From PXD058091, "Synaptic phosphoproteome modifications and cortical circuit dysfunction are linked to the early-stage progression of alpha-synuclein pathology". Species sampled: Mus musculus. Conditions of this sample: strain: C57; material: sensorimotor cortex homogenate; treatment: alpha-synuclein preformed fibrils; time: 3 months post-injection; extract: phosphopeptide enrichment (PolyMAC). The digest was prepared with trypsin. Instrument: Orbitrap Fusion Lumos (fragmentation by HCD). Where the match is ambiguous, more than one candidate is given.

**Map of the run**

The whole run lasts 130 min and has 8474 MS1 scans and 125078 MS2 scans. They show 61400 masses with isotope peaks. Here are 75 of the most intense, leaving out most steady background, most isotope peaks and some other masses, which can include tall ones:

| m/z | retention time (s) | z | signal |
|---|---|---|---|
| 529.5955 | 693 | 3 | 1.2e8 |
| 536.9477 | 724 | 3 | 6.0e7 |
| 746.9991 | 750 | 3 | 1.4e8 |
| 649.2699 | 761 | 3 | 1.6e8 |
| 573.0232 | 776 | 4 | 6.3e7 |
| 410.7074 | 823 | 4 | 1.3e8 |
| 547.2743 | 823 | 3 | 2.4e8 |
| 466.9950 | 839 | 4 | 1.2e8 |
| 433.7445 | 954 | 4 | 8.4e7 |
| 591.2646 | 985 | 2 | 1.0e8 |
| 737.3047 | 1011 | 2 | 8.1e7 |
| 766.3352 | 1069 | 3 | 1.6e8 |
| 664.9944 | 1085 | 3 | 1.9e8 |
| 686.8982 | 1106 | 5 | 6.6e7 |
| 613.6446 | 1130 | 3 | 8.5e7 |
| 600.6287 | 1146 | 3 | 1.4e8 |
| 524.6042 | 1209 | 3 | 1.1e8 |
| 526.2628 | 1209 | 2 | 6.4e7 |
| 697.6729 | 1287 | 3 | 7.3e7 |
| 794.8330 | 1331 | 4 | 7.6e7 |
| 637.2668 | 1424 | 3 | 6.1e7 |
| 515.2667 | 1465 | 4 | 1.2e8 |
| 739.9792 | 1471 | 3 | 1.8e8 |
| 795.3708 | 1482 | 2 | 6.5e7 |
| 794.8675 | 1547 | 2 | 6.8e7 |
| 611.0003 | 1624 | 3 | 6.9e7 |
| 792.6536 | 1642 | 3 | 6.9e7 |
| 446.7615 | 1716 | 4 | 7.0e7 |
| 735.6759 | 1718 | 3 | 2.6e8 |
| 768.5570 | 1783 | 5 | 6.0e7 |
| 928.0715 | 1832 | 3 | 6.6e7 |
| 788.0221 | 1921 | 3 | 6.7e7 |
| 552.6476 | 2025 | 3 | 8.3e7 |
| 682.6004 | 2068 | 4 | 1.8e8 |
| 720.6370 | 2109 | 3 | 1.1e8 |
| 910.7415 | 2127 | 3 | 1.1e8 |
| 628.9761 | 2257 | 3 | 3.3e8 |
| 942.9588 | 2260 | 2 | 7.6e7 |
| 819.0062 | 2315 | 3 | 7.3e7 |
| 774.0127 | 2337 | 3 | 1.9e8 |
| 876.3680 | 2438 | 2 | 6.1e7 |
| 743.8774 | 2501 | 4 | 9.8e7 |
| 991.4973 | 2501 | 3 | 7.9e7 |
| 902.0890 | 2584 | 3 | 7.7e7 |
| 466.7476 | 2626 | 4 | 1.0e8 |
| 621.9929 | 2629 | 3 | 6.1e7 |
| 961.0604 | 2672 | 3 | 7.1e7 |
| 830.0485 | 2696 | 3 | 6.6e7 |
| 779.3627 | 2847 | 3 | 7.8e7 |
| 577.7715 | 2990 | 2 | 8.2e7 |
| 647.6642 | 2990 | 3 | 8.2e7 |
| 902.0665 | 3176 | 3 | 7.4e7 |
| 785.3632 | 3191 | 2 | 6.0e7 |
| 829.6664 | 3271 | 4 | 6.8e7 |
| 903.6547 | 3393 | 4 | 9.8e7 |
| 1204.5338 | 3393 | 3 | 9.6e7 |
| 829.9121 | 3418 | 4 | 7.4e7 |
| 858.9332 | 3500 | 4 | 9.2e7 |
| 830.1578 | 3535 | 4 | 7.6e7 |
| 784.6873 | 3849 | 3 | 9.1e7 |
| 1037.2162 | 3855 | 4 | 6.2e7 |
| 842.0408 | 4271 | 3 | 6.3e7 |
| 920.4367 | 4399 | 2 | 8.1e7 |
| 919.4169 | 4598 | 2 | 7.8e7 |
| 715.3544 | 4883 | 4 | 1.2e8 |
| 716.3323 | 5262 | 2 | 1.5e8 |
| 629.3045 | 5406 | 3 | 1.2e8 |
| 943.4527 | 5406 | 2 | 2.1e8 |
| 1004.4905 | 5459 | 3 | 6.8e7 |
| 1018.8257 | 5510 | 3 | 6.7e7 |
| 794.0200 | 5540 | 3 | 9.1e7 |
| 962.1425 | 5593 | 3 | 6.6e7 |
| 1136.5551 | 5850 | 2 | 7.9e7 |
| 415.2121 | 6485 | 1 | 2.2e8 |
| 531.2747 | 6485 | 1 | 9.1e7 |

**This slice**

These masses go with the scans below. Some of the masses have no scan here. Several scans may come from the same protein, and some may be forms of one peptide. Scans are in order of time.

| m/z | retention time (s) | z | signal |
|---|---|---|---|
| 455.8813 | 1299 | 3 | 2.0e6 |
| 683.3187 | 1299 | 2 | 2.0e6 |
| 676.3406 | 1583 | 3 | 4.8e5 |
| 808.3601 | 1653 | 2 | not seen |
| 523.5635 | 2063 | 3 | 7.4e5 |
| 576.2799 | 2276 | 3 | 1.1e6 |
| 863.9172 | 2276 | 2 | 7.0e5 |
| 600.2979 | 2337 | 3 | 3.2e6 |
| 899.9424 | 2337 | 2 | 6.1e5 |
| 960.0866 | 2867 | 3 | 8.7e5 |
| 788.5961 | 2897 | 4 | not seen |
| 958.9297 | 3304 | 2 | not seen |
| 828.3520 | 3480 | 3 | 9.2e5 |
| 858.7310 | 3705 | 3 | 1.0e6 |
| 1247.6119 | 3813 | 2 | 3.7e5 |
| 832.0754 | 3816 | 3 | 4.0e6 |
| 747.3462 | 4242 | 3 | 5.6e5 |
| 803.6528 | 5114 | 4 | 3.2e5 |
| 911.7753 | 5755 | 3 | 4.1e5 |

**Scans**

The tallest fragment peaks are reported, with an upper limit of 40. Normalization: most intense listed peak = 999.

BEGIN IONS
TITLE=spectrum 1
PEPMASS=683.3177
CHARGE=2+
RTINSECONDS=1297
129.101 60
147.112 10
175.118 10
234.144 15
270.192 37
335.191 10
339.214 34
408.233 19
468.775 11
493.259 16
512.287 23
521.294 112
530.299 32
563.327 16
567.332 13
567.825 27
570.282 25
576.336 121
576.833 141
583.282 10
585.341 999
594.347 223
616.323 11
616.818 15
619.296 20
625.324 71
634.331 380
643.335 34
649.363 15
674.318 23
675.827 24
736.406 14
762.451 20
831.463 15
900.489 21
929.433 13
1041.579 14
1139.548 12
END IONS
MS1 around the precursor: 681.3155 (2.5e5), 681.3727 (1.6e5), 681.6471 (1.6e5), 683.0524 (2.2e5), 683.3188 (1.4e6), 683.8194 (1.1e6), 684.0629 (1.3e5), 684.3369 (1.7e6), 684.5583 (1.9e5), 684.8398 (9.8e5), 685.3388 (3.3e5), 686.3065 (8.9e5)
Putative peptide: RLS[Phospho]S[Phospho]LRASTSK (prob. 0.99)
From: Small ribosomal subunit protein eS6 (Rps6, P62754)
Identified fragments: 147.112 [y1], 234.144 [y2], 335.191 [y3], 493.259 [y5], 649.363 [y6], 762.451 [y7], 929.433 [y8], 270.192 [b2], 129.101 [y1-H2O], 831.463 [y8-H3PO4], 339.214 [b3-H3PO4], 619.296 [b5-H3PO4], 634.331 [precursor-H3PO4++], 674.318 [precursor-H2O++]

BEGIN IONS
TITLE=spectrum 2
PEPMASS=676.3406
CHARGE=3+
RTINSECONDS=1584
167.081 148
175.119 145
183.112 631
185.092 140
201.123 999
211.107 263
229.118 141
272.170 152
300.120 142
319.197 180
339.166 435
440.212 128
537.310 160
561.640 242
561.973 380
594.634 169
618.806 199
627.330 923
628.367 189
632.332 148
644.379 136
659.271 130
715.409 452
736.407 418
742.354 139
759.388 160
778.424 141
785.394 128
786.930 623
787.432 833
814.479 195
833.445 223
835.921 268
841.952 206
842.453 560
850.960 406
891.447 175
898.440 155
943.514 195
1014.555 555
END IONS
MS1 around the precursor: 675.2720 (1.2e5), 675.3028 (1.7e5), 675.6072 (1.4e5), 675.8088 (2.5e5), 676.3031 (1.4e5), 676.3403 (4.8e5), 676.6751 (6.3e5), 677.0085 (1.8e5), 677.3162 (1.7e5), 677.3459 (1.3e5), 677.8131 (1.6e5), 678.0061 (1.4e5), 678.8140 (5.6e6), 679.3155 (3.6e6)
Putative peptide: EVQTSELKAEVAS[Phospho]QKATK (prob. 0.65); EVQTSELKAEVASQKAT[Phospho]K (prob. 0.35)
Positional isomers that this scan does not fully resolve.
From: Band 4.1-like protein 2 (Epb41l2, O70318)
Identified fragments for the leading candidate: 319.197 [y3], 742.354 [y6], 785.394 [y14++], 835.921 [y15++], 229.118 [b2], 644.379 [y6-H3PO4], 715.409 [y7-H3PO4], 814.479 [y8-H3PO4], 943.514 [y9-H3PO4], 1014.555 [y10-H3PO4], 628.367 [y12-H3PO4++], 736.407 [y14-H3PO4++], 786.930 [y15-H3PO4++], 850.960 [y16-H3PO4++], 891.447 [y16-NH3++], 211.107 [b2-H2O], 339.166 [b3-H2O], 440.212 [b4-H2O], 898.440 [b8-NH3], 201.123 [a2], 787.432 [y15-H3PO4++ 13C]

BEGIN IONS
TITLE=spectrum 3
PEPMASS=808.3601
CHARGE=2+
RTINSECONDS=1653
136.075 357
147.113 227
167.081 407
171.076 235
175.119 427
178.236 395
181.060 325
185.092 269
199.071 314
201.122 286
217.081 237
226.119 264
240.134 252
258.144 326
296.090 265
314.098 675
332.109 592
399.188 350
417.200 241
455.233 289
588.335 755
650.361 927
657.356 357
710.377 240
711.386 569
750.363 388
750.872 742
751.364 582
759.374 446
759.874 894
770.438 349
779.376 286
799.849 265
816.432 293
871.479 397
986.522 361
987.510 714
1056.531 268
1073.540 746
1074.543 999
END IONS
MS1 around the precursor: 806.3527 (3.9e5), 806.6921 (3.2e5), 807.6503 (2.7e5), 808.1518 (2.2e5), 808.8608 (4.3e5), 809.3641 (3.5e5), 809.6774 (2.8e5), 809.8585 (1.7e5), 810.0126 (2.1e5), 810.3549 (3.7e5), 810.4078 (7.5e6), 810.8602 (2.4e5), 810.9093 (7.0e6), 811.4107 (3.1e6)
Putative peptide: ESDLSDTLS[Phospho]PSKEK (prob. 0.98)
From: Sarcolemmal membrane-associated protein (Slmap, Q3URD3)
Identified fragments: 147.113 [y1], 588.335 [y5], 217.081 [b2], 332.109 [b3], 258.144 [y2-H2O], 657.356 [y6-H3PO4], 770.438 [y7-H3PO4], 871.479 [y8-H3PO4], 986.522 [y9-H3PO4], 1073.540 [y10-H3PO4], 199.071 [b2-H2O], 314.098 [b3-H2O], 759.374 [precursor-H3PO4++], 799.849 [precursor-NH3++], 417.200 [int. LSDT], 1074.543 [y10-H3PO4 13C]

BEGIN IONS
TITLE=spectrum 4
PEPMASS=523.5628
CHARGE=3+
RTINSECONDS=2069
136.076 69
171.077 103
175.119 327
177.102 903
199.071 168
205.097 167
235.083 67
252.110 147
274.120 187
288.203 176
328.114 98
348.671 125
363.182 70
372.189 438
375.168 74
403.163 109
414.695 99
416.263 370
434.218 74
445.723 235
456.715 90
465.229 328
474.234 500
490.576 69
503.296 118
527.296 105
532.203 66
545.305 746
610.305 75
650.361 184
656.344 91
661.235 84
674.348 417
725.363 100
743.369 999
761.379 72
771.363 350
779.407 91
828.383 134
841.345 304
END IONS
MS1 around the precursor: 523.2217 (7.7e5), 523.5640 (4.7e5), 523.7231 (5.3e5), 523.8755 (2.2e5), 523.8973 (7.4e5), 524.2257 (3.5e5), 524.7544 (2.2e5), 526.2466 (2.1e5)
Putative peptide: NHS[Phospho]LEEEFERAK (prob. 0.90)
From: PEX5-related protein (Pex5l, Q8C437)
Identified fragments: 503.296 [y4], 650.361 [y5], 779.407 [y6], 252.110 [b2], 661.235 [b5], 445.723 [y7-H2O++], 610.305 [y10-H3PO4++], 235.083 [b2-NH3], 434.218 [b4-H3PO4]

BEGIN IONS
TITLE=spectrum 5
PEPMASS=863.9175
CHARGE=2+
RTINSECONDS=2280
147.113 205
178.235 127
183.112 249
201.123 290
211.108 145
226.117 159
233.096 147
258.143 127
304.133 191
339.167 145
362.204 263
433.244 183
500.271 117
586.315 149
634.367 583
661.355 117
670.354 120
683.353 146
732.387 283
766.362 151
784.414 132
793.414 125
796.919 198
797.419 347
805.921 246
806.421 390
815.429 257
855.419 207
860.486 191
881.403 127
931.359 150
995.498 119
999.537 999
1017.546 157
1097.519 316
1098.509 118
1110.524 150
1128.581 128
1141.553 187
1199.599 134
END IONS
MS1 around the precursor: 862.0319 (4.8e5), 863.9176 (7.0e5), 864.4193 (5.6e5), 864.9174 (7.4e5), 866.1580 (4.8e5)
Putative peptide: EVQTS[Phospho]ELKAEVASQK (prob. 0.85); EVQT[Phospho]SELKAEVASQK (prob. 0.15)
Positional isomers that this scan does not fully resolve.
From: Band 4.1-like protein 2 (Epb41l2, O70318)
Identified fragments for the leading candidate: 147.113 [y1], 362.204 [y3], 433.244 [y4], 661.355 [y6], 732.387 [y7], 860.486 [y8], 258.143 [y2-NH3], 586.315 [y11-H3PO4++], 211.108 [b2-H2O], 339.167 [b3-H2O], 201.123 [a2], 855.419 [precursor-NH3++]

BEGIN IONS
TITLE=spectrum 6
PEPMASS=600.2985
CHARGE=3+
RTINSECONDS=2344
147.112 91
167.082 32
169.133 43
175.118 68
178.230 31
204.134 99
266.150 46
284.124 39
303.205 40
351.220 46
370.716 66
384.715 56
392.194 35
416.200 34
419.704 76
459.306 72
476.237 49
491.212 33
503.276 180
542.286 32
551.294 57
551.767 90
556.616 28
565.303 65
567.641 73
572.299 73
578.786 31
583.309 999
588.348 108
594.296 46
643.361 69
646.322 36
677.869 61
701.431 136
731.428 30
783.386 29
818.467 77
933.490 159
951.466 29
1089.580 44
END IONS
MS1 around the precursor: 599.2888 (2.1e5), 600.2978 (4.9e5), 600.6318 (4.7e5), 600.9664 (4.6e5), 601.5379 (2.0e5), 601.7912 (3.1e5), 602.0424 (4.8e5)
Putative peptide: RMSKS[Phospho]PVDSSVLEGVK (prob. 0.98)
From: PEX5-related protein (Pex5l, Q8C437)
Identified fragments: 147.112 [y1], 303.205 [y3], 731.428 [y7], 818.467 [y8], 933.490 [y9], 565.303 [y11++], 503.276 [b4], 491.212 [b8++], 572.299 [b5-H3PO4], 384.715 [b7-H3PO4++], 578.786 [b11-H3PO4++], 567.641 [precursor-H3PO4+++], 594.296 [precursor-H2O+++]

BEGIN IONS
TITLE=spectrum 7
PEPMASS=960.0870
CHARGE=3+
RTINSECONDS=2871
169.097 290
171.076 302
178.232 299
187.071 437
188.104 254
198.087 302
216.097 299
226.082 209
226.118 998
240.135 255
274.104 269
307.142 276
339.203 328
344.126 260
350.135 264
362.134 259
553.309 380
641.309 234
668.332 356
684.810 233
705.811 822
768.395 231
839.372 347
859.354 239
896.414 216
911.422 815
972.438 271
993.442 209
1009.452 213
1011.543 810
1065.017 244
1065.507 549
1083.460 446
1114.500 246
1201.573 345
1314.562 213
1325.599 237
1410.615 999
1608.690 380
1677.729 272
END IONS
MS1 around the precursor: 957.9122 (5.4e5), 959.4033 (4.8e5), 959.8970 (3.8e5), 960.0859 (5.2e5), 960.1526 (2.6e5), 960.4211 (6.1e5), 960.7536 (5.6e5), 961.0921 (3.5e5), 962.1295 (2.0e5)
Putative peptide: QSYGESPQLLS[Phospho]PTPTEGDQDDRSYK (prob. 0.85); something else (prob. 0.15)
From: Isoform 4 of Actin-binding LIM protein 2 (Ablim2, Q8BL65-4) (or a close relative)
Identified fragments: 553.309 [y4], 668.332 [y5], 911.422 [y7], 1083.460 [y9], 1410.615 [y12], 705.811 [y12++], 1608.690 [y14], 216.097 [b2], 1677.729 [y15-H3PO4], 839.372 [y15-H3PO4++], 1065.017 [y19-H3PO4++], 1201.573 [y22-H3PO4++], 198.087 [b2-H2O], 362.134 [b3-NH3], 859.354 [b8-H2O], 972.438 [b9-H2O], 188.104 [a2], 187.071 [int. GE], 226.118 [int. PQ], 274.104 [int. GES], 339.203 [int. PQL], 350.135 [int. YGE]

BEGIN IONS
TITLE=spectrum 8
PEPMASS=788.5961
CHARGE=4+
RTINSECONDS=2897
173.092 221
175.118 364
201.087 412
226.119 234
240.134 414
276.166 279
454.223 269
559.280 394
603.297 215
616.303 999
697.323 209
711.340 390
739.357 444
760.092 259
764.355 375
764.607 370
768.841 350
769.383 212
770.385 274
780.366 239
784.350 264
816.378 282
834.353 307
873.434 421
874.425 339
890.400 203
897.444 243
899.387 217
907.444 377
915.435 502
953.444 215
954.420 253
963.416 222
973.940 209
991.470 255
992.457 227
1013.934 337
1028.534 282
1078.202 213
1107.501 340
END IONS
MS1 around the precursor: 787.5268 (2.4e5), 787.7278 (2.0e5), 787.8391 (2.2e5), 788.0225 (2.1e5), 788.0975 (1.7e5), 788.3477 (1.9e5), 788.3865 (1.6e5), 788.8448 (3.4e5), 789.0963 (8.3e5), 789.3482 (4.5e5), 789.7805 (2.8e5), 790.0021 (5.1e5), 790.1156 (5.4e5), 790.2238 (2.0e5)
Putative peptide: AEVGKDESVITEEMNGKEMS[Phospho]PGHGPGETR (prob. 0.90)
From: Band 4.1-like protein 2 (Epb41l2, O70318)
Identified fragments: 175.118 [y1], 276.166 [y2], 559.280 [y5], 616.303 [y6], 907.444 [y9], 454.223 [y9++], 201.087 [b2], 816.378 [b8], 915.435 [b9], 1028.534 [b10], 973.940 [b18++], 890.400 [y9-NH3], 1107.501 [y11-H3PO4], 711.340 [b7-H2O], 897.444 [b9-H2O], 173.092 [a2], 784.350 [precursor-NH3++++]

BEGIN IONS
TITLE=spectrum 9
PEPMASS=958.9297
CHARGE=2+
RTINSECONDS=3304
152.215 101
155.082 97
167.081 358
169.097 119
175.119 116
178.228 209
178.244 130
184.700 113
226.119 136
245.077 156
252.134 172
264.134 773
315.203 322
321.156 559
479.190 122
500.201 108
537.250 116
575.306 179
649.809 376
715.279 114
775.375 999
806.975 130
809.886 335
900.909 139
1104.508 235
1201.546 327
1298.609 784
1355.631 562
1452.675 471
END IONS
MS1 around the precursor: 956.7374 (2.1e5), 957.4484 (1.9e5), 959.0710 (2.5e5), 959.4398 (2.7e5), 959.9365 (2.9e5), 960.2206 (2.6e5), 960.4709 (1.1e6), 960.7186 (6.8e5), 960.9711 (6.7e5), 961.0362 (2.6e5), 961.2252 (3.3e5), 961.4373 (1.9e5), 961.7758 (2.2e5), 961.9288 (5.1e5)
Putative peptide: ISS[Phospho]PPGPPGDLEDEEGLK (prob. 0.85); something else (prob. 0.15)
From: GRB10-interacting GYF protein 1 (Gigyf1, Q99MR1)
Identified fragments: 575.306 [y5], 1104.508 [y10], 1201.546 [y11], 1298.609 [y12], 649.809 [y12++], 1355.631 [y13], 1452.675 [y14], 775.375 [y15++], 809.886 [y16-H3PO4++], 155.082 [int. PG], 245.077 [int. ED], 252.134 [int. PPG]

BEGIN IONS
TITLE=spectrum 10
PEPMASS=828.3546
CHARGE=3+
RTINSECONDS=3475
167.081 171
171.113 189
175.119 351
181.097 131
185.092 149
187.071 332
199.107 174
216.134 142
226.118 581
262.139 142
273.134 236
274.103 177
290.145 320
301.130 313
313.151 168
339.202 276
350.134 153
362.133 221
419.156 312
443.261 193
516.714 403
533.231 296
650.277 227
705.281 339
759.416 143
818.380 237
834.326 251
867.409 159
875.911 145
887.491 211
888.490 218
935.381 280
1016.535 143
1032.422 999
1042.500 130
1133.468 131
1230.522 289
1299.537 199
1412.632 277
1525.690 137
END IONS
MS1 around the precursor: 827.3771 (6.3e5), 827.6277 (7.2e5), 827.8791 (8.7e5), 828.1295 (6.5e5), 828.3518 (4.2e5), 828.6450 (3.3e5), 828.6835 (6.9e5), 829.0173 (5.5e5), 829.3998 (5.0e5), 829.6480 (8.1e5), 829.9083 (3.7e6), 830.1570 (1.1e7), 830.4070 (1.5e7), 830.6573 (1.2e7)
Putative peptide: [Gln->pyro-Glu]-QSYGESPQLLS[Phospho]PTPTEGDQDDR (prob. 0.90)
From: Isoform 4 of Actin-binding LIM protein 2 (Ablim2, Q8BL65-4) (or a close relative)
Identified fragments: 175.119 [y1], 290.145 [y2], 533.231 [y4], 705.281 [y6], 834.326 [y7], 1032.422 [y9], 516.714 [y9++], 1133.468 [y10], 1230.522 [y11], 362.133 [b3], 419.156 [b4], 1299.537 [y12-H3PO4], 650.277 [y12-H3PO4++], 1412.632 [y13-H3PO4], 875.911 [y16-H3PO4++], 167.081 [int. SP-H2O], 171.113 [int. PT-CO], 181.097 [int. PT-H2O], 185.092 [int. SP], 187.071 [int. GE], 199.107 [int. PT], 226.118 [int. PQ], 274.103 [int. GES], 313.151 [int. SPQ], 339.202 [int. PQL], 350.134 [int. YGE]

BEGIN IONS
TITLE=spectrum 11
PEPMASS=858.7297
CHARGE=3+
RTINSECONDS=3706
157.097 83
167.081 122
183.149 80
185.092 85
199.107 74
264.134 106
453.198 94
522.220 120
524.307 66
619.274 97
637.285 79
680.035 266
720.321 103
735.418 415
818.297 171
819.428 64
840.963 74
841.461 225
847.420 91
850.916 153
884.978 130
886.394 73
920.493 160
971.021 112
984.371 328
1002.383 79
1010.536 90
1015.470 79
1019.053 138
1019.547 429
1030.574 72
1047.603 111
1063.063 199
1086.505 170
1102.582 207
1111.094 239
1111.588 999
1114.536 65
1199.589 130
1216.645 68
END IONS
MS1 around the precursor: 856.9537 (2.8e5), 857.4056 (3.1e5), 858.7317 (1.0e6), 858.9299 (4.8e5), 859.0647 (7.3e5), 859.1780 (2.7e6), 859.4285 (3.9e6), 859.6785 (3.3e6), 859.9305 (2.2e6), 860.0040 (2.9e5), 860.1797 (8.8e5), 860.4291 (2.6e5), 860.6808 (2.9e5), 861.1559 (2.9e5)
Putative peptide: LSELDDRADALQAGASQFETS[Phospho]AAK (prob. 0.25); LSELDDRADALQAGAS[Phospho]QFETSAAK (prob. 0.20); LSELDDRADALQAGASQFET[Phospho]SAAK (prob. 0.15); something else (prob. 0.40)
Positional isomers that this scan does not fully resolve.
From: Vesicle-associated membrane protein 2 (Vamp2, P63044) (or a close relative), if the peptide is right
Identified fragments for the leading candidate: 1015.470 [b9], 1086.505 [b10], 1199.589 [b11]

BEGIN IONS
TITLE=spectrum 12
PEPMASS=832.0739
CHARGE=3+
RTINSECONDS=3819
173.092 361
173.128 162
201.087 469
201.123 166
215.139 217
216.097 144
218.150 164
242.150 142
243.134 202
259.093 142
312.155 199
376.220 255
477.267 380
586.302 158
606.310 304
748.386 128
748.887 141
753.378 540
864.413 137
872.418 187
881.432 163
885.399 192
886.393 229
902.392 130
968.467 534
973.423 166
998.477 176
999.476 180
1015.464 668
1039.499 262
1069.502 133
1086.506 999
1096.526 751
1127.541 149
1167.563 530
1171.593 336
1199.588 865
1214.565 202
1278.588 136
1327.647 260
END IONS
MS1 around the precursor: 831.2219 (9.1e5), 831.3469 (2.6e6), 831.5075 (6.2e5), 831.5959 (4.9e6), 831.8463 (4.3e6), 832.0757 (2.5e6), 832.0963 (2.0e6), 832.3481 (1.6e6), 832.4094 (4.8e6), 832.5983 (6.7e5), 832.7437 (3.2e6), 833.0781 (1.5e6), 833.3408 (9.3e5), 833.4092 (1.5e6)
Putative peptide: LSELDDRADALQAGASQFETSAAK (prob. 0.99)
From: Vesicle-associated membrane protein 2 (Vamp2, P63044) (or a close relative)
Identified fragments: 218.150 [y2], 376.220 [y4], 477.267 [y5], 606.310 [y6], 753.378 [y7], 881.432 [y8], 968.467 [y9], 1039.499 [y10], 1096.526 [y11], 1167.563 [y12], 201.123 [b2], 1015.464 [b9], 1086.506 [b10], 1199.588 [b11], 1327.647 [b12], 864.413 [y8-NH3], 1278.588 [y13-NH3], 312.155 [b3-H2O], 173.128 [a2], 1171.593 [a11], 215.139 [int. EL-CO], 216.097 [int. SQ], 242.150 [int. LQ], 243.134 [int. EL]

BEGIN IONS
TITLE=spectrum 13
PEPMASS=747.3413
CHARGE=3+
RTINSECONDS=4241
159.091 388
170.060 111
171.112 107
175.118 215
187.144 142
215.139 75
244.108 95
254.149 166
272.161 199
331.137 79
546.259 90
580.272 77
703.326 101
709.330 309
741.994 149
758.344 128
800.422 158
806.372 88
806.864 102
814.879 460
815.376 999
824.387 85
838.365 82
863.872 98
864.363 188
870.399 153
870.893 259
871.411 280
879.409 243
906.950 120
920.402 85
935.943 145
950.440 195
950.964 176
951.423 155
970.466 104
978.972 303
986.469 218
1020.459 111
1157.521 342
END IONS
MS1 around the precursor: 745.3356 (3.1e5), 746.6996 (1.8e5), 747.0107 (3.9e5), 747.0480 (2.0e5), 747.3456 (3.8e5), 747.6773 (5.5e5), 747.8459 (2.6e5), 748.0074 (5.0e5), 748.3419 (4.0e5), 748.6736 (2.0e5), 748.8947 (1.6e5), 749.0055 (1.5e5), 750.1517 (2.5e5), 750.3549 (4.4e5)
Putative peptide: WGSALLSRNHS[Phospho]LEEEFER (prob. 0.85); something else (prob. 0.15)
From: PEX5-related protein (Pex5l, Q8C437)
Identified fragments: 175.118 [y1], 580.272 [y4], 838.365 [y6], 951.423 [y7], 244.108 [b2], 331.137 [b3], 1020.459 [y8-H3PO4], 1157.521 [y9-H3PO4], 254.149 [int. SAL-H2O], 272.161 [int. SAL], 159.091 [immonium W]

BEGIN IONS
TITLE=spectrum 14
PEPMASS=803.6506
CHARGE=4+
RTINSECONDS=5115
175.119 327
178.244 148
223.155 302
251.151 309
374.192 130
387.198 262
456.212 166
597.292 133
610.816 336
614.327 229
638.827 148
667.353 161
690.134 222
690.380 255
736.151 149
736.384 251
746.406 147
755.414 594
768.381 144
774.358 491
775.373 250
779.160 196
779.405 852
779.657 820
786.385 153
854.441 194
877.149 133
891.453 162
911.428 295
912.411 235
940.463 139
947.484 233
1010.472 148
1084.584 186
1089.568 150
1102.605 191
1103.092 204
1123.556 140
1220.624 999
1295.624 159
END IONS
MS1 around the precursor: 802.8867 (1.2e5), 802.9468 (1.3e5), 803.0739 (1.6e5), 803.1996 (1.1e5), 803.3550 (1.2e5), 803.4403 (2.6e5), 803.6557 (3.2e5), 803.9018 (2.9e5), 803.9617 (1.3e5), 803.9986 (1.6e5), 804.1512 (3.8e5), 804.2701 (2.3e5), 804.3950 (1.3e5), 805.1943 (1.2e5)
Putative peptide: [Acetyl]-MDS[Phospho]PPKLTGETLIVHHIPLVHC[Carbamidomethyl]QVPDR (prob. 0.65); [Acetyl]-MDSPPKLTGET[Phospho]LIVHHIPLVHC[Carbamidomethyl]QVPDR (prob. 0.10); [Acetyl]-MDSPPKLT[Phospho]GETLIVHHIPLVHC[Carbamidomethyl]QVPDR (prob. 0.10)
Positional isomers that this scan does not fully resolve.
From: AP-4 complex accessory subunit RUSC2 (Rusc2, Q80U22)
Identified fragments for the leading candidate: 175.119 [y1], 387.198 [y3], 614.327 [y5], 774.358 [y6], 911.428 [y7], 456.212 [y7++], 1010.472 [y8], 1123.556 [y9], 1220.624 [y10], 610.816 [y10++], 667.353 [y11++], 597.292 [y5-NH3], 779.160 [precursor-H3PO4++++], 374.192 [int. VHH]

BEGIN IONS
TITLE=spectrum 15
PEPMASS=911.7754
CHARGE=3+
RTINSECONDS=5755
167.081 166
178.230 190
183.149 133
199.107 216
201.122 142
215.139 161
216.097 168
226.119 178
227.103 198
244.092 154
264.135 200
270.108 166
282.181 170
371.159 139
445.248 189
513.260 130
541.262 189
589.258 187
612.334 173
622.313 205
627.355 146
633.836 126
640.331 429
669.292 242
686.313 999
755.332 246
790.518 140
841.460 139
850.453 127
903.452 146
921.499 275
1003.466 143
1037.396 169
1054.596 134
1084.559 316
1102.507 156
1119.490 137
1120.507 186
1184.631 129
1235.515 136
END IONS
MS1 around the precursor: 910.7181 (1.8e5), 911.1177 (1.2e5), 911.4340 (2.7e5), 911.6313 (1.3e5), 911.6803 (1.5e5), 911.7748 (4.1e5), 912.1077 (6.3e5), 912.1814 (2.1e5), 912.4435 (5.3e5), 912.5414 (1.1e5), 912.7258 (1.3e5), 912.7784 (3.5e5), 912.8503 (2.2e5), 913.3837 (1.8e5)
Putative peptide: GPDTGLVPLAYVTLTPTPSS[Phospho]PPGSSQN (prob. 0.70); GPDTGLVPLAYVTLTPTPS[Phospho]SPPGSSQN (prob. 0.05); GPDTGLVPLAYVTLTPT[Phospho]PSSPPGSSQN (prob. 0.05); something else (prob. 0.20)
Positional isomers that this scan does not fully resolve.
From: a variant or close relative of AP-4 complex accessory subunit RUSC2 (Rusc2, Q80U22)
Identified fragments for the leading candidate: 589.258 [y6], 686.313 [y7], 1037.396 [y10], 1235.515 [y12], 270.108 [b3], 371.159 [b4], 541.262 [b6], 640.331 [b7], 850.453 [b9], 921.499 [b10], 1084.559 [b11], 244.092 [y2-NH3], 669.292 [y7-NH3], 755.332 [y8-H3PO4], 622.313 [b7-H2O], 612.334 [a7], 199.107 [int. TP], 201.122 [int. VT], 215.139 [int. TL], 216.097 [int. SQ], 282.181 [int. PLA], 445.248 [int. PLAY]

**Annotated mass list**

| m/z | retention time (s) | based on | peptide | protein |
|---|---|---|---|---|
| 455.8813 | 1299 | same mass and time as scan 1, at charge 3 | RLS[Phospho]S[Phospho]LRASTSK | Rps6 |
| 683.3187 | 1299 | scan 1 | RLS[Phospho]S[Phospho]LRASTSK | Rps6 |
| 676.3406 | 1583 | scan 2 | EVQTSELKAEVAS[Phospho]QKATK (site uncertain) | Epb41l2 |
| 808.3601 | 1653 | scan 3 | ESDLSDTLS[Phospho]PSKEK | Slmap |
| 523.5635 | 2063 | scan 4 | NHS[Phospho]LEEEFERAK | Pex5l |
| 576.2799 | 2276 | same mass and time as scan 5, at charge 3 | EVQTS[Phospho]ELKAEVASQK (site uncertain) | Epb41l2 |
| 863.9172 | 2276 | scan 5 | EVQTS[Phospho]ELKAEVASQK (site uncertain) | Epb41l2 |
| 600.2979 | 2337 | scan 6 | RMSKS[Phospho]PVDSSVLEGVK | Pex5l |
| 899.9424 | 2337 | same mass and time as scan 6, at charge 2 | RMSKS[Phospho]PVDSSVLEGVK | Pex5l |
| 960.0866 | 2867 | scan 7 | QSYGESPQLLS[Phospho]PTPTEGDQDDRSYK | Ablim2 (or a close relative) |
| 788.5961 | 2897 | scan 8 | AEVGKDESVITEEMNGKEMS[Phospho]PGHGPGETR | Epb41l2 |
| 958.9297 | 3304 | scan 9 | ISS[Phospho]PPGPPGDLEDEEGLK | Gigyf1 |
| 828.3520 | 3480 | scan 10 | [Gln->pyro-Glu]-QSYGESPQLLS[Phospho]PTPTEGDQDDR | Ablim2 (or a close relative) |
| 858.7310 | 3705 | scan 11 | LSELDDRADALQAGASQFETS[Phospho]AAK (only a guess) | Vamp2 (or a close relative), if the peptide is right |
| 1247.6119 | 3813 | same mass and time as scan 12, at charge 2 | LSELDDRADALQAGASQFETSAAK | Vamp2 (or a close relative) |
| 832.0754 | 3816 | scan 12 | LSELDDRADALQAGASQFETSAAK | Vamp2 (or a close relative) |
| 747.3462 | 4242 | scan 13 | WGSALLSRNHS[Phospho]LEEEFER | Pex5l |
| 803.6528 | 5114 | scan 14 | [Acetyl]-MDS[Phospho]PPKLTGETLIVHHIPLVHC[Carbamidomethyl]QVPDR (site uncertain) | Rusc2 |
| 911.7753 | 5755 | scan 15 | GPDTGLVPLAYVTLTPTPSS[Phospho]PPGSSQN (site uncertain) | a variant or close relative of Rusc2 |

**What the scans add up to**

- Scans 2, 5 and 8: 3 peptides of Band 4.1-like protein 2 (Epb41l2, O70318). These scans cover residues 189-206 and 679-707 of its 988 residues.
- Scans 4, 6 and 13: 3 peptides of PEX5-related protein (Pex5l, Q8C437). These scans cover residues 192-211 and 384-399 of its 567 residues.
- Scans 7 and 10: 2 peptides of Isoform 4 of Actin-binding LIM protein 2 (Ablim2, Q8BL65-4). These scans cover residues 346-370 of its 617 residues. Each could also come from a close relative.
- Scans 14 and 15: 2 peptides of AP-4 complex accessory subunit RUSC2 (Rusc2, Q80U22) or of its close relatives.